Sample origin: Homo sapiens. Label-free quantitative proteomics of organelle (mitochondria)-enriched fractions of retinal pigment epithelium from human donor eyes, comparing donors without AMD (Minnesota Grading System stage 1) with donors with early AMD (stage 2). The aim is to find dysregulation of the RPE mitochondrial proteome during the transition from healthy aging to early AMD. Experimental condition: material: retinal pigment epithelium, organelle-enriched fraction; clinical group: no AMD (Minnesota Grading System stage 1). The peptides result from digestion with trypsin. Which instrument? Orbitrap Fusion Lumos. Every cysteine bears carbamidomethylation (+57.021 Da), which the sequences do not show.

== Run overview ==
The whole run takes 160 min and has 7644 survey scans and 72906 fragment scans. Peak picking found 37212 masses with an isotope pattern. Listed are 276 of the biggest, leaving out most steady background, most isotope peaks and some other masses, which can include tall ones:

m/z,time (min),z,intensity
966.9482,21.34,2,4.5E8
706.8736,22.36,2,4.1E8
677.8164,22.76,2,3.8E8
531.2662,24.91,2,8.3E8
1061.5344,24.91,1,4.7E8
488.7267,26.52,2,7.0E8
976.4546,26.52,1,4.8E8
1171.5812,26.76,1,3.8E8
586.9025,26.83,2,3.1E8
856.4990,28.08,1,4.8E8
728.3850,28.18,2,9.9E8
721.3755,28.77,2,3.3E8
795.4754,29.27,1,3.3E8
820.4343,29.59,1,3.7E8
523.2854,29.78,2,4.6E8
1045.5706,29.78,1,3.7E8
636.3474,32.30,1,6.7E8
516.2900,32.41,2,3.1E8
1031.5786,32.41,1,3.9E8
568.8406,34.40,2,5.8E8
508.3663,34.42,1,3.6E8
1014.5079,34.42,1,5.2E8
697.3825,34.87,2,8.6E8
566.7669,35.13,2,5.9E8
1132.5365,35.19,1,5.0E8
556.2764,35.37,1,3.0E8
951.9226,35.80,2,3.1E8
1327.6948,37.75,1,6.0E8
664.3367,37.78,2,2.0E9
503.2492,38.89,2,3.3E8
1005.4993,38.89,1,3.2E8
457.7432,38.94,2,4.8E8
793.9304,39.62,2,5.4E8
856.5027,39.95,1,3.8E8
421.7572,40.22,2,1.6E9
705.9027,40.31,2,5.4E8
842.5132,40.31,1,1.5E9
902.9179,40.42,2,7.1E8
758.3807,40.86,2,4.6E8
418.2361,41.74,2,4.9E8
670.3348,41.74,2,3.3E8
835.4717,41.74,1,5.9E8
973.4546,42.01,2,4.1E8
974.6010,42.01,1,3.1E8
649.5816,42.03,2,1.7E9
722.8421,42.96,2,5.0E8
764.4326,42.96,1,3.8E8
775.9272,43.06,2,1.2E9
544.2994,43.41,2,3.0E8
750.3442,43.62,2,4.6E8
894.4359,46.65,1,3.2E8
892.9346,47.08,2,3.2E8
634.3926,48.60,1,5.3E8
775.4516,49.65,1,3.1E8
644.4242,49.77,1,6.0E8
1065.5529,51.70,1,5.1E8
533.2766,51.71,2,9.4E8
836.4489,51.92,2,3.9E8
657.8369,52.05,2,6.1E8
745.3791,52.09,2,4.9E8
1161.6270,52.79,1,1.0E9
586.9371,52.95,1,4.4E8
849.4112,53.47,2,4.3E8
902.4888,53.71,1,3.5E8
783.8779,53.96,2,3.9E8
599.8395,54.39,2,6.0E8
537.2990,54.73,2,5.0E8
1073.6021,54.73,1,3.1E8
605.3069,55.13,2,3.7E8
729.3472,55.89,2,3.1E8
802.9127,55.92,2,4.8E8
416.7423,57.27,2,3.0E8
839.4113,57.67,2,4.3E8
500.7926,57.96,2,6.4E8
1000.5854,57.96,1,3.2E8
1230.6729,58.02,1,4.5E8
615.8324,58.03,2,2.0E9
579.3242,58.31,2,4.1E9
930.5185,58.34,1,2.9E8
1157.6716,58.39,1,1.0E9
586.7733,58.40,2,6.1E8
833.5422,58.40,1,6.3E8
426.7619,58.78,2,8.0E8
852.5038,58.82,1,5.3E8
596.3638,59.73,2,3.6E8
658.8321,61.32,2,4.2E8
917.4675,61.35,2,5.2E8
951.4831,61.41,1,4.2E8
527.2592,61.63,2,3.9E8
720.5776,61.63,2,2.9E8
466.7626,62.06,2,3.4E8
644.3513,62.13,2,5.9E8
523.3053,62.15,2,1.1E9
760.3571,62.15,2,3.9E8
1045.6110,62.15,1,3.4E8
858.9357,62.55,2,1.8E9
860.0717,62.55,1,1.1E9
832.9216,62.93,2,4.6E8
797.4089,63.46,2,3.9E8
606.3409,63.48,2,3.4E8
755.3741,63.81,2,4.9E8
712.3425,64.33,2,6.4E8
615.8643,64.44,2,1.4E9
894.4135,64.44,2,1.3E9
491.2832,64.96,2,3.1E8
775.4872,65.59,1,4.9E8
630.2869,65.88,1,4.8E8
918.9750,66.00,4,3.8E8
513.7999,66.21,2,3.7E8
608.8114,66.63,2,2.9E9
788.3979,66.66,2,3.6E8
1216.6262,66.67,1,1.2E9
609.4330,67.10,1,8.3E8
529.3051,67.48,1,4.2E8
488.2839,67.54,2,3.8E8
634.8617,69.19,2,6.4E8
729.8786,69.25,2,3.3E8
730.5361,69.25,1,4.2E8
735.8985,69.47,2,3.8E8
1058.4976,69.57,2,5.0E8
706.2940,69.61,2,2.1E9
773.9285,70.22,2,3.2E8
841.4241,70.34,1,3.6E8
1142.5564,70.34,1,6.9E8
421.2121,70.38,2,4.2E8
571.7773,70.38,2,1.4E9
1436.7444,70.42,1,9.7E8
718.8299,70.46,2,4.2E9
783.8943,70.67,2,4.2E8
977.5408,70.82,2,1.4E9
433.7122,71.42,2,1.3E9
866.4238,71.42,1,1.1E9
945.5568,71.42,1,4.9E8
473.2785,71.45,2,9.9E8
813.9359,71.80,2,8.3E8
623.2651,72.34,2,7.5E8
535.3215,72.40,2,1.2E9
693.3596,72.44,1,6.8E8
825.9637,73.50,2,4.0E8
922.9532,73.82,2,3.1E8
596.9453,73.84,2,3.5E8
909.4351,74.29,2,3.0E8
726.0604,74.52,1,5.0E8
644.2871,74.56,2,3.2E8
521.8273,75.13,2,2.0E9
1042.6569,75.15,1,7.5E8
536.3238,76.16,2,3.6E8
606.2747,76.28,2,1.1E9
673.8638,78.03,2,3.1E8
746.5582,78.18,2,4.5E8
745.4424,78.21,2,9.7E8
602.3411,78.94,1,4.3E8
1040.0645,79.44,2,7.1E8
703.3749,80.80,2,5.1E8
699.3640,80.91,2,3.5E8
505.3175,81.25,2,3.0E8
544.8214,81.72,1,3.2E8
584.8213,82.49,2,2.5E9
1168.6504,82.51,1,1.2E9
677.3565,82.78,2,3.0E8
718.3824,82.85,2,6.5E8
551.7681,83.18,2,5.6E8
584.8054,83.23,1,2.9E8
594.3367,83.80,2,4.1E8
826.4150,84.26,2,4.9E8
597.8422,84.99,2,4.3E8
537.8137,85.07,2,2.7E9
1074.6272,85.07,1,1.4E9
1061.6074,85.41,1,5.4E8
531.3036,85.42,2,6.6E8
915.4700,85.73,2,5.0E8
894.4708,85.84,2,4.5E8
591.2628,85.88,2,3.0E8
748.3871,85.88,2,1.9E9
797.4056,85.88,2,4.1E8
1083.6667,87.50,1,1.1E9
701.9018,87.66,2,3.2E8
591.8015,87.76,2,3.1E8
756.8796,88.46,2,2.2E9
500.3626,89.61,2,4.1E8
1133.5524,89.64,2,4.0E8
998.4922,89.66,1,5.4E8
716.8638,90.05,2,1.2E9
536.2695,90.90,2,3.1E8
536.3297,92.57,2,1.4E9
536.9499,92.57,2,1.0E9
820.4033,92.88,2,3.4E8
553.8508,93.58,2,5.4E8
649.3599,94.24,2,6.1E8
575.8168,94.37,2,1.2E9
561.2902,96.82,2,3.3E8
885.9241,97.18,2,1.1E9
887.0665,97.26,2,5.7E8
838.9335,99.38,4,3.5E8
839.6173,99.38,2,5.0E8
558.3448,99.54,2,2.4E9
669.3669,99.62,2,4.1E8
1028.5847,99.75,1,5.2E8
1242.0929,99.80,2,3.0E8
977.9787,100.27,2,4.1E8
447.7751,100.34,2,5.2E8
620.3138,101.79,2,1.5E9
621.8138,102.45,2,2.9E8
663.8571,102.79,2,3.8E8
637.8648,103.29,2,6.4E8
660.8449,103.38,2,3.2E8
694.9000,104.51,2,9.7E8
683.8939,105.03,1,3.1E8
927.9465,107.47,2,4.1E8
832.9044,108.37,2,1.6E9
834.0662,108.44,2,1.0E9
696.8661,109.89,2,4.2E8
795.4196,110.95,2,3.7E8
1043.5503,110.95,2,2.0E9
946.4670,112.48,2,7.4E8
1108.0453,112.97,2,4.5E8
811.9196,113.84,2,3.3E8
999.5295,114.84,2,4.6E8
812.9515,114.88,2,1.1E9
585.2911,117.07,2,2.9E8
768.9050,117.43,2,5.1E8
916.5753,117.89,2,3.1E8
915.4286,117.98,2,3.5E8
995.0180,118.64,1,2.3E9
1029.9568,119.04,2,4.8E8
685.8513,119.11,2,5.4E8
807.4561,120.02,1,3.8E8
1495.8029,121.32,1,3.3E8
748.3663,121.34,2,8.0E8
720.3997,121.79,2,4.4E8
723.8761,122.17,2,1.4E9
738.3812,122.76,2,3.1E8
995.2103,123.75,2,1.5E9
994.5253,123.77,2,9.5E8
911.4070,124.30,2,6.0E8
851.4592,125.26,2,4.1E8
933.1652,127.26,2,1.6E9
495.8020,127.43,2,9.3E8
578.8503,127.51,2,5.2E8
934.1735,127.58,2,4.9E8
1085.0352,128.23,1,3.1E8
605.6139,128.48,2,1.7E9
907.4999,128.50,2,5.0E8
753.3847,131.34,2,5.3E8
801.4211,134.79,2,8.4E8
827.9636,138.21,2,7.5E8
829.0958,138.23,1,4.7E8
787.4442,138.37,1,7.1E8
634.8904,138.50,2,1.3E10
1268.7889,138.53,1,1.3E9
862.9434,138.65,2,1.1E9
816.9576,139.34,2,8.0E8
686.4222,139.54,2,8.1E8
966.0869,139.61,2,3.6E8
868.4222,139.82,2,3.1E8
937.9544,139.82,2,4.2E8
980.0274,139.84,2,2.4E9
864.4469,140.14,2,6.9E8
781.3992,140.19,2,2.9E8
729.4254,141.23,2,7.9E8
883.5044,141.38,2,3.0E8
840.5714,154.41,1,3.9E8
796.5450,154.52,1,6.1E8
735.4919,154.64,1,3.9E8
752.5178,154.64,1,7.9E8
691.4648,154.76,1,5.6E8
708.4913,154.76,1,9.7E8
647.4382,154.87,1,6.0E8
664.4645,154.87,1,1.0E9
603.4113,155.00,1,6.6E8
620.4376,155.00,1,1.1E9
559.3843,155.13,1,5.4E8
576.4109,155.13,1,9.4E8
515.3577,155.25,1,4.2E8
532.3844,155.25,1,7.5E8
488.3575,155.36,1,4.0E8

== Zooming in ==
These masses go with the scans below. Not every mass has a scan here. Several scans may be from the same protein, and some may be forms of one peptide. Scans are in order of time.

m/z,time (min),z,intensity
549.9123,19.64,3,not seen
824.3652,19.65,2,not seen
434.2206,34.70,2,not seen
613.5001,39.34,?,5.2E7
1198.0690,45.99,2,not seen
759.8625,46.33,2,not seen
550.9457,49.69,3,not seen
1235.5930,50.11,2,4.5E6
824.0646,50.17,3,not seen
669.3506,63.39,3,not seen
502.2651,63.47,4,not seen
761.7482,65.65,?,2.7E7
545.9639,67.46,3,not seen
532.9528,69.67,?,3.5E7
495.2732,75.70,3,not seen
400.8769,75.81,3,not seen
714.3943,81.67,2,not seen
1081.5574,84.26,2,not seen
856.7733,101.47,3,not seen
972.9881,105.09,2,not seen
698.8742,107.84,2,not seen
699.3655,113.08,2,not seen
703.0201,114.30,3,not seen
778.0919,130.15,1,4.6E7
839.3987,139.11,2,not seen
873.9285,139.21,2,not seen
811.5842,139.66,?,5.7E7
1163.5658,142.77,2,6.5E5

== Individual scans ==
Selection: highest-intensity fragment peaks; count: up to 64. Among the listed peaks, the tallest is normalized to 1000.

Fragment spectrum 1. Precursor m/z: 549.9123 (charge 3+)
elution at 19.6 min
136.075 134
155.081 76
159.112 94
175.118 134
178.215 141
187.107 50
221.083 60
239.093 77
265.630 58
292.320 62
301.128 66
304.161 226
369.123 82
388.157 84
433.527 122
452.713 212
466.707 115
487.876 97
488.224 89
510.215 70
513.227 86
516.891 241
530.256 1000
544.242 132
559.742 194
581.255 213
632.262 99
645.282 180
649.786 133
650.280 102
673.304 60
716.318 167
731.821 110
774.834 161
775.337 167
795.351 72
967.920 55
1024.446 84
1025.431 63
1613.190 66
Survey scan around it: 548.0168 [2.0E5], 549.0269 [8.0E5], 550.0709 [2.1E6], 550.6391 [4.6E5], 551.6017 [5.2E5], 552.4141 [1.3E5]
Best match: VSYHHGNHADPEER, 99%
From: Peroxisomal sarcosine oxidase (PIPOX, Q9P0Z9)
Peak assignments: 175.118 y1; 304.161 y2; 530.256 y4; 265.630 y4(2+); 645.282 y5; 716.318 y6; 1024.446 y9; 581.255 y10(2+); 649.786 y11(2+); 433.527 y11(3+); 487.876 y12(3+); 774.834 y13(2+); 516.891 y13(3+); 187.107 b2; 795.351 b7; 466.707 b8(2+); 559.742 b10(2+); 513.227 y4-NH3; 159.112 a2; 544.242 precursor-NH3(3+); 301.128 internal YH; 136.075 imm(Y); 775.337 y13(2+) iso1

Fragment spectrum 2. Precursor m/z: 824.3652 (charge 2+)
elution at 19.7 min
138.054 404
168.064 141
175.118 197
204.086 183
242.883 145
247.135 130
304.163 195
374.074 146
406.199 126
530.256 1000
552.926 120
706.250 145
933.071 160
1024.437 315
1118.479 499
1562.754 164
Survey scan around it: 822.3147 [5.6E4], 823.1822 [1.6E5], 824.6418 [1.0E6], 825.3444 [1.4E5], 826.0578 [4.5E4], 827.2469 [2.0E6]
Same neutral mass as scan 1, in a different charge state and at about the same time. Recurring here: scan 1's y1, y2, y4 and y9.
Best match: VSYHHGNHADPEER, 90%
From: Peroxisomal sarcosine oxidase (PIPOX, Q9P0Z9)
Peak assignments: 175.118 y1; 304.163 y2; 530.256 y4; 1024.437 y9; 1118.479 b10

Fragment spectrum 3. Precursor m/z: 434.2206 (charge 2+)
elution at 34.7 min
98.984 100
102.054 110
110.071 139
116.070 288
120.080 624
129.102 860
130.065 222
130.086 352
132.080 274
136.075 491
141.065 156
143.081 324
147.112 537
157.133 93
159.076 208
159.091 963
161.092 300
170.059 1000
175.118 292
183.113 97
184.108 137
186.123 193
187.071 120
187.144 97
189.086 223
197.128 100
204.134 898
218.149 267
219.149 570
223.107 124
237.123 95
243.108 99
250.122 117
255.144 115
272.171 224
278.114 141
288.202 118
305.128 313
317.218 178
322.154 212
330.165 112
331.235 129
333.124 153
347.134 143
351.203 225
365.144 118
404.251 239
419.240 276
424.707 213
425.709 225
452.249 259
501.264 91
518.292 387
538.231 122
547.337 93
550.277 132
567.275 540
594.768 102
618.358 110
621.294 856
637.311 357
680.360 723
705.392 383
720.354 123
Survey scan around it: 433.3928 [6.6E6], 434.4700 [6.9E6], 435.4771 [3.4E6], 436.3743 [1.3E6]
Best match: WYNSIGK, 99%
From: Microfibrillar-associated protein 3-like (MFAP3L, O75121)
Peak assignments: 147.112 y1; 204.134 y2; 317.218 y3; 404.251 y4; 518.292 y5; 129.102 y1-H2O; 130.086 y1-NH3; 186.123 y2-H2O; 501.264 y5-NH3; 322.154 a2; 425.709 precursor-NH3(2+); 347.134 internal YNS-H2O; 365.144 internal YNS; 136.075 imm(Y); 159.091 imm(W)
Looks chimeric with: STLDTFGK/2 at m/z 434.72, with 189.086 b2; 351.203 y3; 452.249 y4; 567.275 y5; 680.360 y6

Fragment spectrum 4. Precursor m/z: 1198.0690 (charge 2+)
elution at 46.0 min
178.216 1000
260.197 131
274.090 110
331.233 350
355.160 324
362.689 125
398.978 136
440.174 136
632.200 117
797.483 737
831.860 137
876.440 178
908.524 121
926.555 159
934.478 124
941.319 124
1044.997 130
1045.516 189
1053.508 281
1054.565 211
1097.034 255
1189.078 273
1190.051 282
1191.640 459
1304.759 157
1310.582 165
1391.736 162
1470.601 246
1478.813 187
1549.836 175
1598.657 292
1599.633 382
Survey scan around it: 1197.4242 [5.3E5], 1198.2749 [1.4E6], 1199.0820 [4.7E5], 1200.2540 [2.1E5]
Best match: SDSPAADSDASSLHEQPQQIAIK, 90%
From: Microfibrillar-associated protein 3-like (MFAP3L, O75121)
Peak assignments: 260.197 y2; 331.233 y3; 797.483 y7; 1191.640 y10; 1478.813 y13; 1549.836 y14; 876.440 y16(2+); 1053.508 y20(2+); 1097.034 y21(2+); 1470.601 b15; 1598.657 b16; 908.524 y8-NH3; 1044.997 y20-NH3(2+); 440.174 b5-H2O; 1189.078 precursor-H2O(2+); 355.160 internal EQP

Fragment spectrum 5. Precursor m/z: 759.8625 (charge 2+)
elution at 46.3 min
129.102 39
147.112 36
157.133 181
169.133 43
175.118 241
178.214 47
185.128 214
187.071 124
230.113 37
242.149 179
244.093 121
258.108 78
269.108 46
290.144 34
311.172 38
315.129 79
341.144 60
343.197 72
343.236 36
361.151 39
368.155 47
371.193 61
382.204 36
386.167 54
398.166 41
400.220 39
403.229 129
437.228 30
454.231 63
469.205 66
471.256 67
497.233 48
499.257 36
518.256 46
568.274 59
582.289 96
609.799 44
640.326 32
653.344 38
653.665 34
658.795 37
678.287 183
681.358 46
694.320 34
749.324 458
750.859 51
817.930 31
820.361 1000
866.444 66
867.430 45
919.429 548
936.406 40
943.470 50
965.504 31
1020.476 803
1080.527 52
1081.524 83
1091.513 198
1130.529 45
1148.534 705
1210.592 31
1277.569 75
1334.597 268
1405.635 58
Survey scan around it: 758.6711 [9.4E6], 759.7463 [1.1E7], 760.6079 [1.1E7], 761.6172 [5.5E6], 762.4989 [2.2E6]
Best match: LAGEGATVAACDLDR, 99%
From: (3R)-3-hydroxyacyl-CoA dehydrogenase (HSD17B8, Q92506)
Peak assignments: 175.118 y1; 290.144 y2; 403.229 y3; 518.256 y4; 678.287 y5; 749.324 y6; 820.361 y7; 919.429 y8; 1020.476 y9; 1091.513 y10; 1148.534 y11; 1277.569 y12; 1334.597 y13; 1405.635 y14; 185.128 b2; 242.149 b3; 371.193 b4; 1130.529 y11-H2O; 658.795 y13-H2O(2+); 694.320 y14-H2O(2+); 582.289 b7-H2O; 681.358 b8-H2O; 157.133 a2; 343.197 a4; 750.859 precursor-H2O(2+); 187.071 internal GE; 230.113 internal GAT; 244.093 internal GEG; 258.108 internal AGE; 315.129 internal AGEG

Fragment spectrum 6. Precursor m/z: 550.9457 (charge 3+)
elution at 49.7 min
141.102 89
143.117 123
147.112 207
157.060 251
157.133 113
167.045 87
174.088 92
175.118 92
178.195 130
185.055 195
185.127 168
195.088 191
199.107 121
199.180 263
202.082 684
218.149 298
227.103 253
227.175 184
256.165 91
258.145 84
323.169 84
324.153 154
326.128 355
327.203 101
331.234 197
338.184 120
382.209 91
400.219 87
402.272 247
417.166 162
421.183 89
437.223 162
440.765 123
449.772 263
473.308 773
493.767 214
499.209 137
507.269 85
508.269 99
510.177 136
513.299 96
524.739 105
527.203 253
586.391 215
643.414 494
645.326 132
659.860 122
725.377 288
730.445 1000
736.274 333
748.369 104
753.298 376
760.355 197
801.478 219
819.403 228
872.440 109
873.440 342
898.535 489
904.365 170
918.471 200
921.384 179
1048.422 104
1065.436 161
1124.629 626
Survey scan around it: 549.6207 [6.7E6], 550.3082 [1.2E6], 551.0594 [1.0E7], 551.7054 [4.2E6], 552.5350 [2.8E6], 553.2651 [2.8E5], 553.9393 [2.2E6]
Best match: SNMGHPEPASGLAALAK, 99%
From: Fatty acid synthase (FASN, P49327)
Peak assignments: 147.112 y1; 218.149 y2; 331.234 y3; 402.272 y4; 473.308 y5; 586.391 y6; 643.414 y7; 730.445 y8; 801.478 y9; 898.535 y10; 449.772 y10(2+); 1124.629 y12; 659.860 y14(2+); 725.377 y15(2+); 202.082 b2; 527.203 b5; 753.298 b7; 921.384 b9; 1065.436 b11; 440.765 y10-H2O(2+); 185.055 b2-NH3; 510.177 b5-NH3; 736.274 b7-NH3; 417.166 b8-NH3(2+); 904.365 b9-NH3; 1048.422 b11-NH3; 174.088 a2; 499.209 a5; 157.133 internal LA-CO; 185.127 internal LA; 195.088 internal GH; 199.107 internal PE-CO; 227.103 internal PE; 256.165 internal LAA; 258.145 internal SGL; 324.153 internal PEP; 326.128 internal MGH; 327.203 internal AALA; 421.183 internal GHPE

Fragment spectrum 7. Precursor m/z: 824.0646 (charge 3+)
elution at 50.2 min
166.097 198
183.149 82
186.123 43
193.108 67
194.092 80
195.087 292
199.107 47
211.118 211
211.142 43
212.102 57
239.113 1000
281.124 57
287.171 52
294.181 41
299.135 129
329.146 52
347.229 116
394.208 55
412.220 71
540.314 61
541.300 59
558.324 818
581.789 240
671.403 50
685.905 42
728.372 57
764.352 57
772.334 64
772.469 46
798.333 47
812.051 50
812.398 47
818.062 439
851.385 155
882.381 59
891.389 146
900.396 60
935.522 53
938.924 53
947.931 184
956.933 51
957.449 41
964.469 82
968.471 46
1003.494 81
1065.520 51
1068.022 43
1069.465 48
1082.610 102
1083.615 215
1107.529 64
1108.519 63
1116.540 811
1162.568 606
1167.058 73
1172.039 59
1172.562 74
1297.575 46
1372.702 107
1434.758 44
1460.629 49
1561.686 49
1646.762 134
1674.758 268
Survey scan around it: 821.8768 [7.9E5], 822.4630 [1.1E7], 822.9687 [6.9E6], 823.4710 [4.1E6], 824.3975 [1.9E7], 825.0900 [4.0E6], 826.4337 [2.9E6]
Best match: HTPEGQEAADRDEVYTIPNSLK, 90%
From: Microfibrillar-associated protein 3-like (MFAP3L, O75121)
Peak assignments: 347.229 y3; 558.324 y5; 671.403 y6; 935.522 y8; 1434.758 y12; 1003.494 y18(2+); 1068.022 y19(2+); 1116.540 y20(2+); 1167.058 y21(2+); 239.113 b2; 900.396 b16(2+); 956.933 b17(2+); 540.314 y5-H2O; 541.300 y5-NH3; 1107.529 y20-H2O(2+); 891.389 b16-H2O(2+); 947.931 b17-H2O(2+); 211.118 a2; 818.062 precursor-H2O(3+); 183.149 internal IP-CO; 199.107 internal TP; 211.142 internal IP; 212.102 internal PN; 281.124 internal PNS-H2O; 299.135 internal PNS; 329.146 internal QEA; 412.220 internal IPNS

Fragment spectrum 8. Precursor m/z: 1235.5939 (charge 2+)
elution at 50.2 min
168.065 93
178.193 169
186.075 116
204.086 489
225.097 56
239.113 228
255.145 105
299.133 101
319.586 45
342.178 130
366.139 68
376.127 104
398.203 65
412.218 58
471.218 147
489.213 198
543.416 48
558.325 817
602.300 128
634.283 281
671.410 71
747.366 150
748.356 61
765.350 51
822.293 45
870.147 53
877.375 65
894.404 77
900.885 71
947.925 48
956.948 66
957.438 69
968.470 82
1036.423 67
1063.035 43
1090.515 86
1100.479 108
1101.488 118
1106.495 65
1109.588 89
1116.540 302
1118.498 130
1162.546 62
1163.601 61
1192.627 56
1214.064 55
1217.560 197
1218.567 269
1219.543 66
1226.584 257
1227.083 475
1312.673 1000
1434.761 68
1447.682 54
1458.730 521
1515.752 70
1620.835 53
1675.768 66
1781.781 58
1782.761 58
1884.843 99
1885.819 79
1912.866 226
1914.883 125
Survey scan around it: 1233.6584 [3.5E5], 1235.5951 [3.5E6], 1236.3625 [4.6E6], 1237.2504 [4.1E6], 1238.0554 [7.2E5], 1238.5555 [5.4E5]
Same neutral mass as scan 7, in a different charge state and at about the same time. Recurring here: that scan's b2, b17(2+), y5, y6, y12 and y20(2+).
Best match: HTPEGQEAADRDEVYTIPNSLK, 90%
From: Microfibrillar-associated protein 3-like (MFAP3L, O75121)
Peak assignments: 558.325 y5; 671.410 y6; 1434.761 y12; 1620.835 y14; 1116.540 y20(2+); 239.113 b2; 1036.423 b10; 1912.866 b17; 956.948 b17(2+); 1162.546 b21(2+); 1781.781 b16-H2O; 1782.761 b16-NH3; 947.925 b17-H2O(2+); 1226.584 precursor-H2O(2+); 1227.083 precursor-NH3(2+); 299.133 internal PNS; 412.218 internal IPNS

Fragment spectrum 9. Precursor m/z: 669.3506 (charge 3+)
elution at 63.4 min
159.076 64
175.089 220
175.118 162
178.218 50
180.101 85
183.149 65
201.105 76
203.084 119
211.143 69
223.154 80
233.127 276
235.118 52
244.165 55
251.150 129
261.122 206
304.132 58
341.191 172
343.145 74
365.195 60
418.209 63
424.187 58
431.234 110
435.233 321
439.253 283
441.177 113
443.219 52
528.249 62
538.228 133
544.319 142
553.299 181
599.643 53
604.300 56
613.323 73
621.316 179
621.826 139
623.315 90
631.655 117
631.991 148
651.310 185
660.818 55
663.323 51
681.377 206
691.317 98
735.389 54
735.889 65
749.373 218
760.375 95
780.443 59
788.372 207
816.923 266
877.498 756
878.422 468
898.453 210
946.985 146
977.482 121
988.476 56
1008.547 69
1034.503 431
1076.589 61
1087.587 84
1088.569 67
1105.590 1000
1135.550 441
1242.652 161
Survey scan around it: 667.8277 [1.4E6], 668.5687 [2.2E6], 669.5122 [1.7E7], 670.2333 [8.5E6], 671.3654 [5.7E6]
Best match: IPYYNIHPMPVHLQQR, 99%
From: GDH/6PGL endoplasmic bifunctional protein (H6PD, O95479)
Peak assignments: 175.118 y1; 431.234 y3; 544.319 y4; 681.377 y5; 341.191 y5(2+); 780.443 y6; 877.498 y7; 439.253 y7(2+); 1008.547 y8; 1105.590 y9; 553.299 y9(2+); 1242.652 y10; 621.826 y10(2+); 735.389 y12(2+); 816.923 y13(2+); 898.453 y14(2+); 946.985 y15(2+); 631.655 y15(3+); 211.143 b2; 651.310 b5; 1088.569 y9-NH3; 613.323 y10-NH3(2+); 183.149 a2; 623.315 a5; 223.154 internal IH-CO; 233.127 internal PY-CO; 235.118 internal HP; 251.150 internal IH; 261.122 internal PY; 424.187 internal PYY; 441.177 internal YYN; 538.228 internal PYYN; 788.372 internal PYYNIH; 631.991 y15(3+) iso1; 735.889 y12(2+) iso1
Looks chimeric with: AMTGVEQWPYR/2 at m/z 669.32, with 203.084 b2; 304.132 b3; 435.233 y3; 621.316 y4; 749.373 y5; 977.482 y7; 1034.503 y8; 1135.550 y9

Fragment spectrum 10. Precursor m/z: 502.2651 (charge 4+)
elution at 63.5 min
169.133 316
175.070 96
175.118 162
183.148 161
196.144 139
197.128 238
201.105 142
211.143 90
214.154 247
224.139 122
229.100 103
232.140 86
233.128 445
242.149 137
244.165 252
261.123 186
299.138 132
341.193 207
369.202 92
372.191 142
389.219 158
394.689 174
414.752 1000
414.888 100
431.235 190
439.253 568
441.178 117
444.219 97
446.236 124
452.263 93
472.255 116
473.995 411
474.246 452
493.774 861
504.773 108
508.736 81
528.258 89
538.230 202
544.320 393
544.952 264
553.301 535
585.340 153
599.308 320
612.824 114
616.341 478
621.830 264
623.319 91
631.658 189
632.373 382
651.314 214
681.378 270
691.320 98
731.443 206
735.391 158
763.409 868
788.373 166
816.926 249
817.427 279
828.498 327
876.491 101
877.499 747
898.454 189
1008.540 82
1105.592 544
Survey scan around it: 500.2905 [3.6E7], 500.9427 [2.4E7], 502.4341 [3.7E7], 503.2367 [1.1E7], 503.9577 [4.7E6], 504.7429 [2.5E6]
The same neutral mass as scan 9, at another charge and at about the same time. The peaks in common include scan 9's y8, y9, y9(2+), y10(2+), y12(2+), y13(2+), y14(2+) and y15(3+).
Best match: IPYYNIHPMPVHLQQR, 99%
From: GDH/6PGL endoplasmic bifunctional protein (H6PD, O95479)
Peak assignments: 175.118 y1; 431.235 y3; 544.320 y4; 681.378 y5; 341.193 y5(2+); 877.499 y7; 439.253 y7(2+); 1008.540 y8; 504.773 y8(2+); 1105.592 y9; 553.301 y9(2+); 369.202 y9(3+); 621.830 y10(2+); 414.888 y10(3+); 735.391 y12(2+); 816.926 y13(2+); 544.952 y13(3+); 898.454 y14(2+); 599.308 y14(3+); 631.658 y15(3+); 473.995 y15(4+); 211.143 b2; 651.314 b5; 183.148 a2; 623.319 a5; 169.133 internal PV-CO; 197.128 internal PV; 201.105 internal PM-CO; 229.100 internal PM; 233.128 internal PY-CO; 261.123 internal PY; 441.178 internal YYN; 528.258 internal YNIH; 538.230 internal PYYN; 788.373 internal PYYNIH; 474.246 y15(4+) iso1; 817.427 y13(2+) iso1
Looks chimeric with: QLFLGGVDR/2 at m/z 502.78, with 242.149 b2; 389.219 b3; 446.236 y4; 616.341 b6; 763.409 y7; 876.491 y8

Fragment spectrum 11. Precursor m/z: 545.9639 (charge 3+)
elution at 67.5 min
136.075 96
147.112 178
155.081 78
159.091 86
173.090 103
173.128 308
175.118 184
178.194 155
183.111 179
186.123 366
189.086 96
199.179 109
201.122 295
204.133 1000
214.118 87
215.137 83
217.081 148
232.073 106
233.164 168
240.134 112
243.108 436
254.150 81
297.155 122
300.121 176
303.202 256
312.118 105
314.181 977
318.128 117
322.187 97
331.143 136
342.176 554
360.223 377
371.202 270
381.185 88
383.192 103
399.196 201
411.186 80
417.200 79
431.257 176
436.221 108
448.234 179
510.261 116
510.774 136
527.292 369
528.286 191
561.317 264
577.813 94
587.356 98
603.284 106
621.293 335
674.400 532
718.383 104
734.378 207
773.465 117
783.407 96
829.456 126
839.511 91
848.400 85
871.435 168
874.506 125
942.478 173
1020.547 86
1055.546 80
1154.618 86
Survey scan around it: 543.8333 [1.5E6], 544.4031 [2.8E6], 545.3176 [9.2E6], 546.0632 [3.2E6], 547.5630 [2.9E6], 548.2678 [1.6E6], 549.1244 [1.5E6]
Best match: VTAE[Dehydrated]VVLAHLGGGSTSR, 85%
From: Dolichyl-diphosphooligosaccharide--protein glycosyltransferase subunit 1 (RPN1, P04843)
Peak assignments: 175.118 y1; 621.293 y7; 734.378 y8; 871.435 y9; 436.221 y9(2+); 942.478 y10; 1055.546 y11; 528.286 y11(2+); 1154.618 y12; 577.813 y12(2+); 718.383 y15(2+); 201.122 b2; 383.192 b4; 603.284 y7-H2O; 183.111 b2-H2O; 254.150 b3-H2O; 173.128 a2; 322.187 internal LAH

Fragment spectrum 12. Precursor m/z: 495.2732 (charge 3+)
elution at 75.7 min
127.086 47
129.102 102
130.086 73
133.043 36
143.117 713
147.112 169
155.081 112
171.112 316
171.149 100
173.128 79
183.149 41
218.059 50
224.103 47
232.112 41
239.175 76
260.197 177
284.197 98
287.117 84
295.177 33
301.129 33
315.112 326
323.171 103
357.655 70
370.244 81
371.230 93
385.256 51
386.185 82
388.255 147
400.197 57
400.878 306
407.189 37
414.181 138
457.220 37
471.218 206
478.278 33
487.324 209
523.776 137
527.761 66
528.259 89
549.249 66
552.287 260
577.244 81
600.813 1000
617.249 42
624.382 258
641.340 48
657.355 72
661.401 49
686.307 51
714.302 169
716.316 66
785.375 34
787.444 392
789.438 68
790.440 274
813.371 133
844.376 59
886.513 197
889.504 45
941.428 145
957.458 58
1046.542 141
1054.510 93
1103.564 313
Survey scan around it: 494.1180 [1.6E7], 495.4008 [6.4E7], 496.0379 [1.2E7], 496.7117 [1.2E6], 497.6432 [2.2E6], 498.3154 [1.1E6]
Best match: GLLPGCVYHVQLK, 99%
From: BOS complex subunit NOMO2 (NOMO2, Q5JPE7) (or a close relative)
Peak assignments: 147.112 y1; 260.197 y2; 388.255 y3; 487.324 y4; 624.382 y5; 787.444 y6; 886.513 y7; 1046.542 y8; 523.776 y8(2+); 1103.564 y9; 552.287 y9(2+); 600.813 y10(2+); 400.878 y10(3+); 657.355 y11(2+); 171.112 b2; 284.197 b3; 129.102 y1-H2O; 130.086 y1-NH3; 370.244 y3-H2O; 371.230 y3-NH3; 143.117 a2; 127.086 internal PG-CO; 155.081 internal PG; 218.059 internal GC; 301.129 internal YH; 315.112 internal PGC; 400.197 internal VYH; 414.181 internal PGCV; 478.278 internal HVQL; 528.259 internal YHVQ; 577.244 internal PGCVY; 714.302 internal PGCVYH; 133.043 imm(C(cam))

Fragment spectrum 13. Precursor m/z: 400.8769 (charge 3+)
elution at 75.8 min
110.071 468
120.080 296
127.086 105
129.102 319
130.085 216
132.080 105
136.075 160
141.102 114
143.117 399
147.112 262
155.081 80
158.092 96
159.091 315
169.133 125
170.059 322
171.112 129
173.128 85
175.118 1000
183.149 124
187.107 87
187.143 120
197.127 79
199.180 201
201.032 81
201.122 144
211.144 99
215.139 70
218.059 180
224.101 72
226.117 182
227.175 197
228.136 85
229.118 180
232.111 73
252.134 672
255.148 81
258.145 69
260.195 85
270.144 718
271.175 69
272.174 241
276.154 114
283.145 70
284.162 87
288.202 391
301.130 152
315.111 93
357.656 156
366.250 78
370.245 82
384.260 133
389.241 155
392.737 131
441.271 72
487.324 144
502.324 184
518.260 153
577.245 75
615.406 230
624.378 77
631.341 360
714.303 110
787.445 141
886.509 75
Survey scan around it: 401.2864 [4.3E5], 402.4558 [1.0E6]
Relative to scan 12, this peptide measures about 283.19 Da lighter. Shared peaks include that scan's y1, y2, y4, y5, y6 and y7.
Best match: PGCVYHVQLK, 99%
From: BOS complex subunit NOMO2 (NOMO2, Q5JPE7) (or a close relative)
Peak assignments: 147.112 y1; 260.195 y2; 487.324 y4; 624.378 y5; 787.445 y6; 886.509 y7; 155.081 b2; 315.111 b3; 577.245 b5; 714.303 b6; 357.656 b6(2+); 129.102 y1-H2O; 130.085 y1-NH3; 370.245 y3-H2O; 127.086 a2; 110.071 imm(H); 136.075 imm(Y)

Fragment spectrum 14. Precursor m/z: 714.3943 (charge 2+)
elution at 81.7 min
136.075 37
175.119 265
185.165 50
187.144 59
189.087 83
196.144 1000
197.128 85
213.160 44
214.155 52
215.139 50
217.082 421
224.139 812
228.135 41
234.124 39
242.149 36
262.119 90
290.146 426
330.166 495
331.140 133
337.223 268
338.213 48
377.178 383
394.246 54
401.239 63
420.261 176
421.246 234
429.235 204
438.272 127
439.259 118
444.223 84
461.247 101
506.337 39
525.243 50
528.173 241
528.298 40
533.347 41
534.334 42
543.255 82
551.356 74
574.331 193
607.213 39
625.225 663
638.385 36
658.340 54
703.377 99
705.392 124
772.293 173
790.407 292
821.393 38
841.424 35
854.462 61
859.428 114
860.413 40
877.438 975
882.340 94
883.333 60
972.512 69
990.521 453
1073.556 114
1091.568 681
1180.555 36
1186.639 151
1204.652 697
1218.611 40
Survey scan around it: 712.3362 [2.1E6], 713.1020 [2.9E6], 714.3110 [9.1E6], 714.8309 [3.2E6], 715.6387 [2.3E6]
Best match: unassigned

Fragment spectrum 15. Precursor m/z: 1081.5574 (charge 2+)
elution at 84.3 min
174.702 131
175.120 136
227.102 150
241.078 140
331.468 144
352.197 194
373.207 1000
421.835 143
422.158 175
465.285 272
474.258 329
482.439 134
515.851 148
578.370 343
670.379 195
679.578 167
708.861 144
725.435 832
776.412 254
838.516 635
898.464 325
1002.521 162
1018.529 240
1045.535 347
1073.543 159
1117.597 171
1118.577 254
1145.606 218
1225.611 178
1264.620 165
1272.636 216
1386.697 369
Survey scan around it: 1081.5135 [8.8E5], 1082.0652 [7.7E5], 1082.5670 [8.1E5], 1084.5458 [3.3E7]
Best match: KLYEEINQVFGNGPVTPEK, 90%
From: Cytochrome P450 20A1 (CYP20A1, Q6UW02)
Peak assignments: 373.207 y3; 474.258 y4; 670.379 y6; 898.464 y9; 1045.535 y10; 1272.636 y12; 1386.697 y13; 776.412 b6; 1018.529 b8; 1117.597 b9; 227.102 internal PE; 422.158 internal YEE

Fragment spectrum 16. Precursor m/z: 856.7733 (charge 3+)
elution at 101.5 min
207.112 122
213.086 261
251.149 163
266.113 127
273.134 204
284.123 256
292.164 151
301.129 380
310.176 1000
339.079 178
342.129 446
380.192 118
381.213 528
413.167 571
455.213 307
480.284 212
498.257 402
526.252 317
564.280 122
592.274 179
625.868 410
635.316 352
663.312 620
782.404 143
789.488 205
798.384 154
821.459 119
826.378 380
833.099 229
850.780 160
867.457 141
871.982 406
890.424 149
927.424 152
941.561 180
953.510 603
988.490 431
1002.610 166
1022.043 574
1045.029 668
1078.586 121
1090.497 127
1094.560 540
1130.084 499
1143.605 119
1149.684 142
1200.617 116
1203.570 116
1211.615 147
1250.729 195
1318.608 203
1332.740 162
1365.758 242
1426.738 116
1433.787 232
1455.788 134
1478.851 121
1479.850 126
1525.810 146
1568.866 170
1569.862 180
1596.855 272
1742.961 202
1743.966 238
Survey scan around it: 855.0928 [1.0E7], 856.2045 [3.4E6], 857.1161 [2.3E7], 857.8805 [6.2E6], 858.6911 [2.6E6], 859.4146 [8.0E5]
Best match: APDELHYTYLDTFGRPVIVAYK, 99%
From: Dolichyl-diphosphooligosaccharide--protein glycosyltransferase subunit 1 (RPN1, P04843)
Peak assignments: 310.176 y2; 381.213 y3; 480.284 y4; 789.488 y7; 1002.610 y9; 1149.684 y10; 1250.729 y11; 625.868 y11(2+); 1365.758 y12; 1478.851 y13; 821.459 y14(2+); 1742.961 y15; 871.982 y15(2+); 953.510 y16(2+); 1022.043 y17(2+); 1078.586 y18(2+); 1200.617 y20(2+); 833.099 y21(3+); 284.123 b3; 413.167 b4; 526.252 b5; 663.312 b6; 826.378 b7; 927.424 b8; 1090.497 b9; 1203.570 b10; 1318.608 b11; 890.424 b15(2+); 988.490 b17(2+); 1045.029 b18(2+); 1094.560 b19(2+); 1130.084 b20(2+); 1211.615 b21(2+); 292.164 y2-H2O; 266.113 b3-H2O; 455.213 b8-H2O(2+); 498.257 a5; 635.316 a6; 798.384 a7; 850.780 precursor-H2O(3+); 213.086 internal PD; 251.149 internal LH; 273.134 internal HY-CO; 301.129 internal HY; 342.129 internal PDE; 380.192 internal ELH; 592.274 internal PDELH; 1479.850 y13 iso1; 1743.966 y15 iso1

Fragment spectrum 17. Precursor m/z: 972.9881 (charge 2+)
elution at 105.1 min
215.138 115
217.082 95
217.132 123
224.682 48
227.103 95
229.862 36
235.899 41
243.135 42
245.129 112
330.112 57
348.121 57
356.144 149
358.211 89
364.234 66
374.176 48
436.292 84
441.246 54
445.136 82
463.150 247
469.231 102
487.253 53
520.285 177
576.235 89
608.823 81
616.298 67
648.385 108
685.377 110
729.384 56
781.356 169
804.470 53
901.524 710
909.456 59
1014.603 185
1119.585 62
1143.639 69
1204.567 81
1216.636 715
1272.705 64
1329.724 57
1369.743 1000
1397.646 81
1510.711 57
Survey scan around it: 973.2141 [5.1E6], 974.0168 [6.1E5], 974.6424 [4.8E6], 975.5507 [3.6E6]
Best match: DTMDLPEELPGVKPFTR, 99%
From: Methylmalonyl-CoA mutase, mitochondrial (MMUT, P22033)
Peak assignments: 520.285 y4; 648.385 y5; 804.470 y7; 901.524 y8; 1014.603 y9; 1143.639 y10; 1272.705 y11; 1369.743 y12; 685.377 y12(2+); 217.082 b2; 348.121 b3; 463.150 b4; 576.235 b5; 330.112 b3-H2O; 445.136 b4-H2O; 215.138 internal EL-CO; 217.132 internal PF-CO; 227.103 internal PE; 243.135 internal EL; 245.129 internal PF; 356.144 internal PEE; 469.231 internal LPEE

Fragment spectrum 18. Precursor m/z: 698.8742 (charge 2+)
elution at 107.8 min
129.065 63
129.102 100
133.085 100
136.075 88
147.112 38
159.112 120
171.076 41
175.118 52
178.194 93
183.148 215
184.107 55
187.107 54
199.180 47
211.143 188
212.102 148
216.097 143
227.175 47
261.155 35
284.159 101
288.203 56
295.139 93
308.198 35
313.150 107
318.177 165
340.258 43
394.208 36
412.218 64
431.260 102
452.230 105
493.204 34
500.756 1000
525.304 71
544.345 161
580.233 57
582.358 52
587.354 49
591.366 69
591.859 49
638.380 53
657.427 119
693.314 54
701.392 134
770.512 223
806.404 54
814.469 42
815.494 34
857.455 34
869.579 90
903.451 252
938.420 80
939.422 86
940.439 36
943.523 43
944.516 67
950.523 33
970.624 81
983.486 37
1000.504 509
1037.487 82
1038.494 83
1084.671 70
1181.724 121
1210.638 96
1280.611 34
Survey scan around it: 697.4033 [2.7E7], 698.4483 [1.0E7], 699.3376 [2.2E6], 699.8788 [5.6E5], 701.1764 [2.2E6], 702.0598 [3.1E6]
Best match: SVPLPPLIMNCR, 99%
From: Microfibrillar-associated protein 3-like (MFAP3L, O75121)
Peak assignments: 175.118 y1; 580.233 y4; 693.314 y5; 806.404 y6; 903.451 y7; 452.230 y7(2+); 1000.504 y8; 500.756 y8(2+); 1210.638 y10; 187.107 b2; 284.159 b3; 983.486 y8-NH3; 159.112 a2; 308.198 internal PLP

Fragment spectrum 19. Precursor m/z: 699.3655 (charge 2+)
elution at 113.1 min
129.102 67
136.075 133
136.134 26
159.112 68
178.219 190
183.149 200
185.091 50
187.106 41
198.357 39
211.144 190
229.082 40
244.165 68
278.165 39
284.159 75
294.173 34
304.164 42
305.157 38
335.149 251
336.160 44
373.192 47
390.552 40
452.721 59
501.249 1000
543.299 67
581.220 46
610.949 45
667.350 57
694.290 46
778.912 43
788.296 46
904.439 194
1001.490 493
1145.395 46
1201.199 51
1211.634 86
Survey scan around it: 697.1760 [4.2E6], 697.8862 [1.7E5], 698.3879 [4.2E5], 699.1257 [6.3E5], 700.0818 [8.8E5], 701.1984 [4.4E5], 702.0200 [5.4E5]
Relative to scan 18, the neutral mass is about 0.98 Da heavier. Shared peaks include that scan's b2 and b3. Moved by the same mass, divided by the ion's charge: that scan's y4 to 581.220, y5 to 694.290, y7 to 904.439, y7(2+) to 452.721, y8 to 1001.490.
Best match: SVPLPPLIMN[Deamidated]CR, 98%
From: Microfibrillar-associated protein 3-like (MFAP3L, O75121)
Peak assignments: 335.149 y2; 581.220 y4; 694.290 y5; 904.439 y7; 452.721 y7(2+); 1001.490 y8; 501.249 y8(2+); 1211.634 y10; 187.106 b2; 284.159 b3; 159.112 a2; 183.149 internal PL-CO; 211.144 internal PL; 667.350 internal PPLIMN[Deamidated]

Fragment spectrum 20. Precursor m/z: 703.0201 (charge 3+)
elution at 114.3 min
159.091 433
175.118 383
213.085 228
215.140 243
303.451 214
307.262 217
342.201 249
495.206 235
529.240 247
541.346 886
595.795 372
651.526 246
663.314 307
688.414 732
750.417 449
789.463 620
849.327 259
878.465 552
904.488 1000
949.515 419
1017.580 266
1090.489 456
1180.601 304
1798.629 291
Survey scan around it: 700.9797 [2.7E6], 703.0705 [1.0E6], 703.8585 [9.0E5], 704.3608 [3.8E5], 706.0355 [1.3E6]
Against scan 16, this peptide measures about 461.26 Da lighter. The peaks in common include that scan's b6 and b9. Moved by the same mass: scan 16's y9 to 541.346 (y5 here), y10 to 688.414 (y6 here), y11 to 789.463 (y7 here), y12 to 904.488 (y8 here), y13 to 1017.580 (y9 here).
Best match: APDELHYTYLDTFGRPVI, 90%
From: Dolichyl-diphosphooligosaccharide--protein glycosyltransferase subunit 1 (RPN1, P04843)
Peak assignments: 541.346 y5; 688.414 y6; 789.463 y7; 904.488 y8; 1017.580 y9; 663.314 b6; 1090.489 b9; 213.085 internal PD

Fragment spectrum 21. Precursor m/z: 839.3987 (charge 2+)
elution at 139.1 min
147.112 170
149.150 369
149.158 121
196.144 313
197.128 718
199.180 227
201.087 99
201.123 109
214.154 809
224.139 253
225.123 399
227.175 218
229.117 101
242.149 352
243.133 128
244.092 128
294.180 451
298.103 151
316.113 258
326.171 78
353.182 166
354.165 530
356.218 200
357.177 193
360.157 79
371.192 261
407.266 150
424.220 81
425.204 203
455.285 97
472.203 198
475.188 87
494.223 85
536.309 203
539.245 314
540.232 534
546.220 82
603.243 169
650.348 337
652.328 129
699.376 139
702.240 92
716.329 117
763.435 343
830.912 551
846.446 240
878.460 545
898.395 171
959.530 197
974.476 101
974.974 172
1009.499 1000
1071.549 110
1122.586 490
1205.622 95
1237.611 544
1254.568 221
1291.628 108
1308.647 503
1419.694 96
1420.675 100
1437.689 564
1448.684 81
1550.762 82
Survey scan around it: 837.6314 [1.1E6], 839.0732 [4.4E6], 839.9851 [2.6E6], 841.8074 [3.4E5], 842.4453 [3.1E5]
Best match: QTEDNMLFYTIFR, 80%
From: Regulator of MON1-CCZ1 complex (RMC1, Q96DM3), if the peptide is right
Peak assignments: 536.309 y4; 699.376 y5; 846.446 y6; 959.530 y7; 1448.684 y11; 716.329 y11-NH3(2+); 702.240 b6-NH3

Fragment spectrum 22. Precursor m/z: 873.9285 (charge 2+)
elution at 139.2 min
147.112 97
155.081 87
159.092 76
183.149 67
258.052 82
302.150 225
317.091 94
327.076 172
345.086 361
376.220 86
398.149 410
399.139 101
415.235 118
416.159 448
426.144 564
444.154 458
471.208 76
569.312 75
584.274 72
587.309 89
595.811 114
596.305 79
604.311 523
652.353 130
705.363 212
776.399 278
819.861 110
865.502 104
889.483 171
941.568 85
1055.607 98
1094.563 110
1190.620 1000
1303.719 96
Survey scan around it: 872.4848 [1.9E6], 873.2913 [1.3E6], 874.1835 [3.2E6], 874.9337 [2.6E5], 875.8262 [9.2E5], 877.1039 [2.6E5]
Best match: CN[Ammonia-loss]SVLPGFIATPMTQK, 75%
From: (3R)-3-hydroxyacyl-CoA dehydrogenase (HSD17B8, Q92506), if the peptide is right
Peak assignments: 147.112 y1; 376.220 y3; 604.311 y5; 705.363 y6; 776.399 y7; 889.483 y8; 1190.620 y11; 595.811 y11(2+); 1303.719 y12; 652.353 y12(2+); 258.052 b2; 345.086 b3; 444.154 b4; 587.309 y11-NH3(2+); 327.076 b3-H2O; 426.144 b4-H2O; 317.091 a3; 416.159 a4; 155.081 internal PG; 302.150 internal PGF; 415.235 internal LPGF

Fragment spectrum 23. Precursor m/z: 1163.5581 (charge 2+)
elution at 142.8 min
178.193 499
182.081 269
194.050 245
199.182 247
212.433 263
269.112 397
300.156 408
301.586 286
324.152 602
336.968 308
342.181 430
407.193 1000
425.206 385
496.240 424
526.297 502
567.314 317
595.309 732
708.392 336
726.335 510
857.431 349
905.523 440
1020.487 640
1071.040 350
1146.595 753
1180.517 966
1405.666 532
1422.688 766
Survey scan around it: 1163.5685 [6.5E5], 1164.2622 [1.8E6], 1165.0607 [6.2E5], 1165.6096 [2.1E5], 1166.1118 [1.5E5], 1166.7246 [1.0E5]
Best match: EGILSDEIYCPPETAVLLGSY, 90%
From: Ezrin (EZR, P15311)
Peak assignments: 182.081 y1; 269.112 y2; 1146.595 y11; 300.156 b3; 857.431 b8; 1020.487 b9; 1180.517 b10; 726.335 b7-H2O; 425.206 internal PPET; 496.240 internal PPETA; 595.309 internal PPETAV

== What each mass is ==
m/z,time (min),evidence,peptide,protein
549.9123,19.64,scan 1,VSYHHGNHADPEER,PIPOX
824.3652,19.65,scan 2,VSYHHGNHADPEER,PIPOX
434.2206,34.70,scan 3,WYNSIGK,MFAP3L
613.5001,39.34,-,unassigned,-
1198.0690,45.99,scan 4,SDSPAADSDASSLHEQPQQIAIK,MFAP3L
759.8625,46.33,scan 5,LAGEGATVAACDLDR,HSD17B8
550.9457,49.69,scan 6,SNMGHPEPASGLAALAK,FASN
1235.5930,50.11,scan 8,HTPEGQEAADRDEVYTIPNSLK,MFAP3L
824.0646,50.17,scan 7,HTPEGQEAADRDEVYTIPNSLK,MFAP3L
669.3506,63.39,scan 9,IPYYNIHPMPVHLQQR,H6PD
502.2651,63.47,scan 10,IPYYNIHPMPVHLQQR,H6PD
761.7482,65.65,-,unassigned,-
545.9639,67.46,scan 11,VTAE[Dehydrated]VVLAHLGGGSTSR,RPN1
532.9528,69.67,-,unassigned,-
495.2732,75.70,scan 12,GLLPGCVYHVQLK,NOMO2 (or a close relative)
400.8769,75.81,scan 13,PGCVYHVQLK,NOMO2 (or a close relative)
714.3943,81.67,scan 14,unassigned,-
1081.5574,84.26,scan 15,KLYEEINQVFGNGPVTPEK,CYP20A1
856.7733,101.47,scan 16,APDELHYTYLDTFGRPVIVAYK,RPN1
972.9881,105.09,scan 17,DTMDLPEELPGVKPFTR,MMUT
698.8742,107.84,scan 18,SVPLPPLIMNCR,MFAP3L
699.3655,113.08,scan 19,SVPLPPLIMN[Deamidated]CR,MFAP3L
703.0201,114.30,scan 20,APDELHYTYLDTFGRPVI,RPN1
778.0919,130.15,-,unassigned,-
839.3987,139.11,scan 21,QTEDNMLFYTIFR (uncertain),"RMC1, if the peptide is right"
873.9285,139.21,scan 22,CN[Ammonia-loss]SVLPGFIATPMTQK (uncertain),"HSD17B8, if the peptide is right"
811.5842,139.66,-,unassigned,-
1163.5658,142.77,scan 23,EGILSDEIYCPPETAVLLGSY,EZR

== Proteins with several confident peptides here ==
- Scans 3, 4, 7, 8, 18 and 19: 4 peptides of Microfibrillar-associated protein 3-like (MFAP3L, O75121). These scans cover residues 80-86, 240-251, 273-294 and 296-318 of its 409 residues.
- Scans 11, 16 and 20: 3 peptides of Dolichyl-diphosphooligosaccharide--protein glycosyltransferase subunit 1 (RPN1, P04843). These scans cover residues 49-65 and 392-413 of its 607 residues.
- Scans 12 and 13: 2 peptides of BOS complex subunit NOMO2 (NOMO2, Q5JPE7). These scans cover residues 1007-1019 of its 1267 residues. Each could also come from a close relative.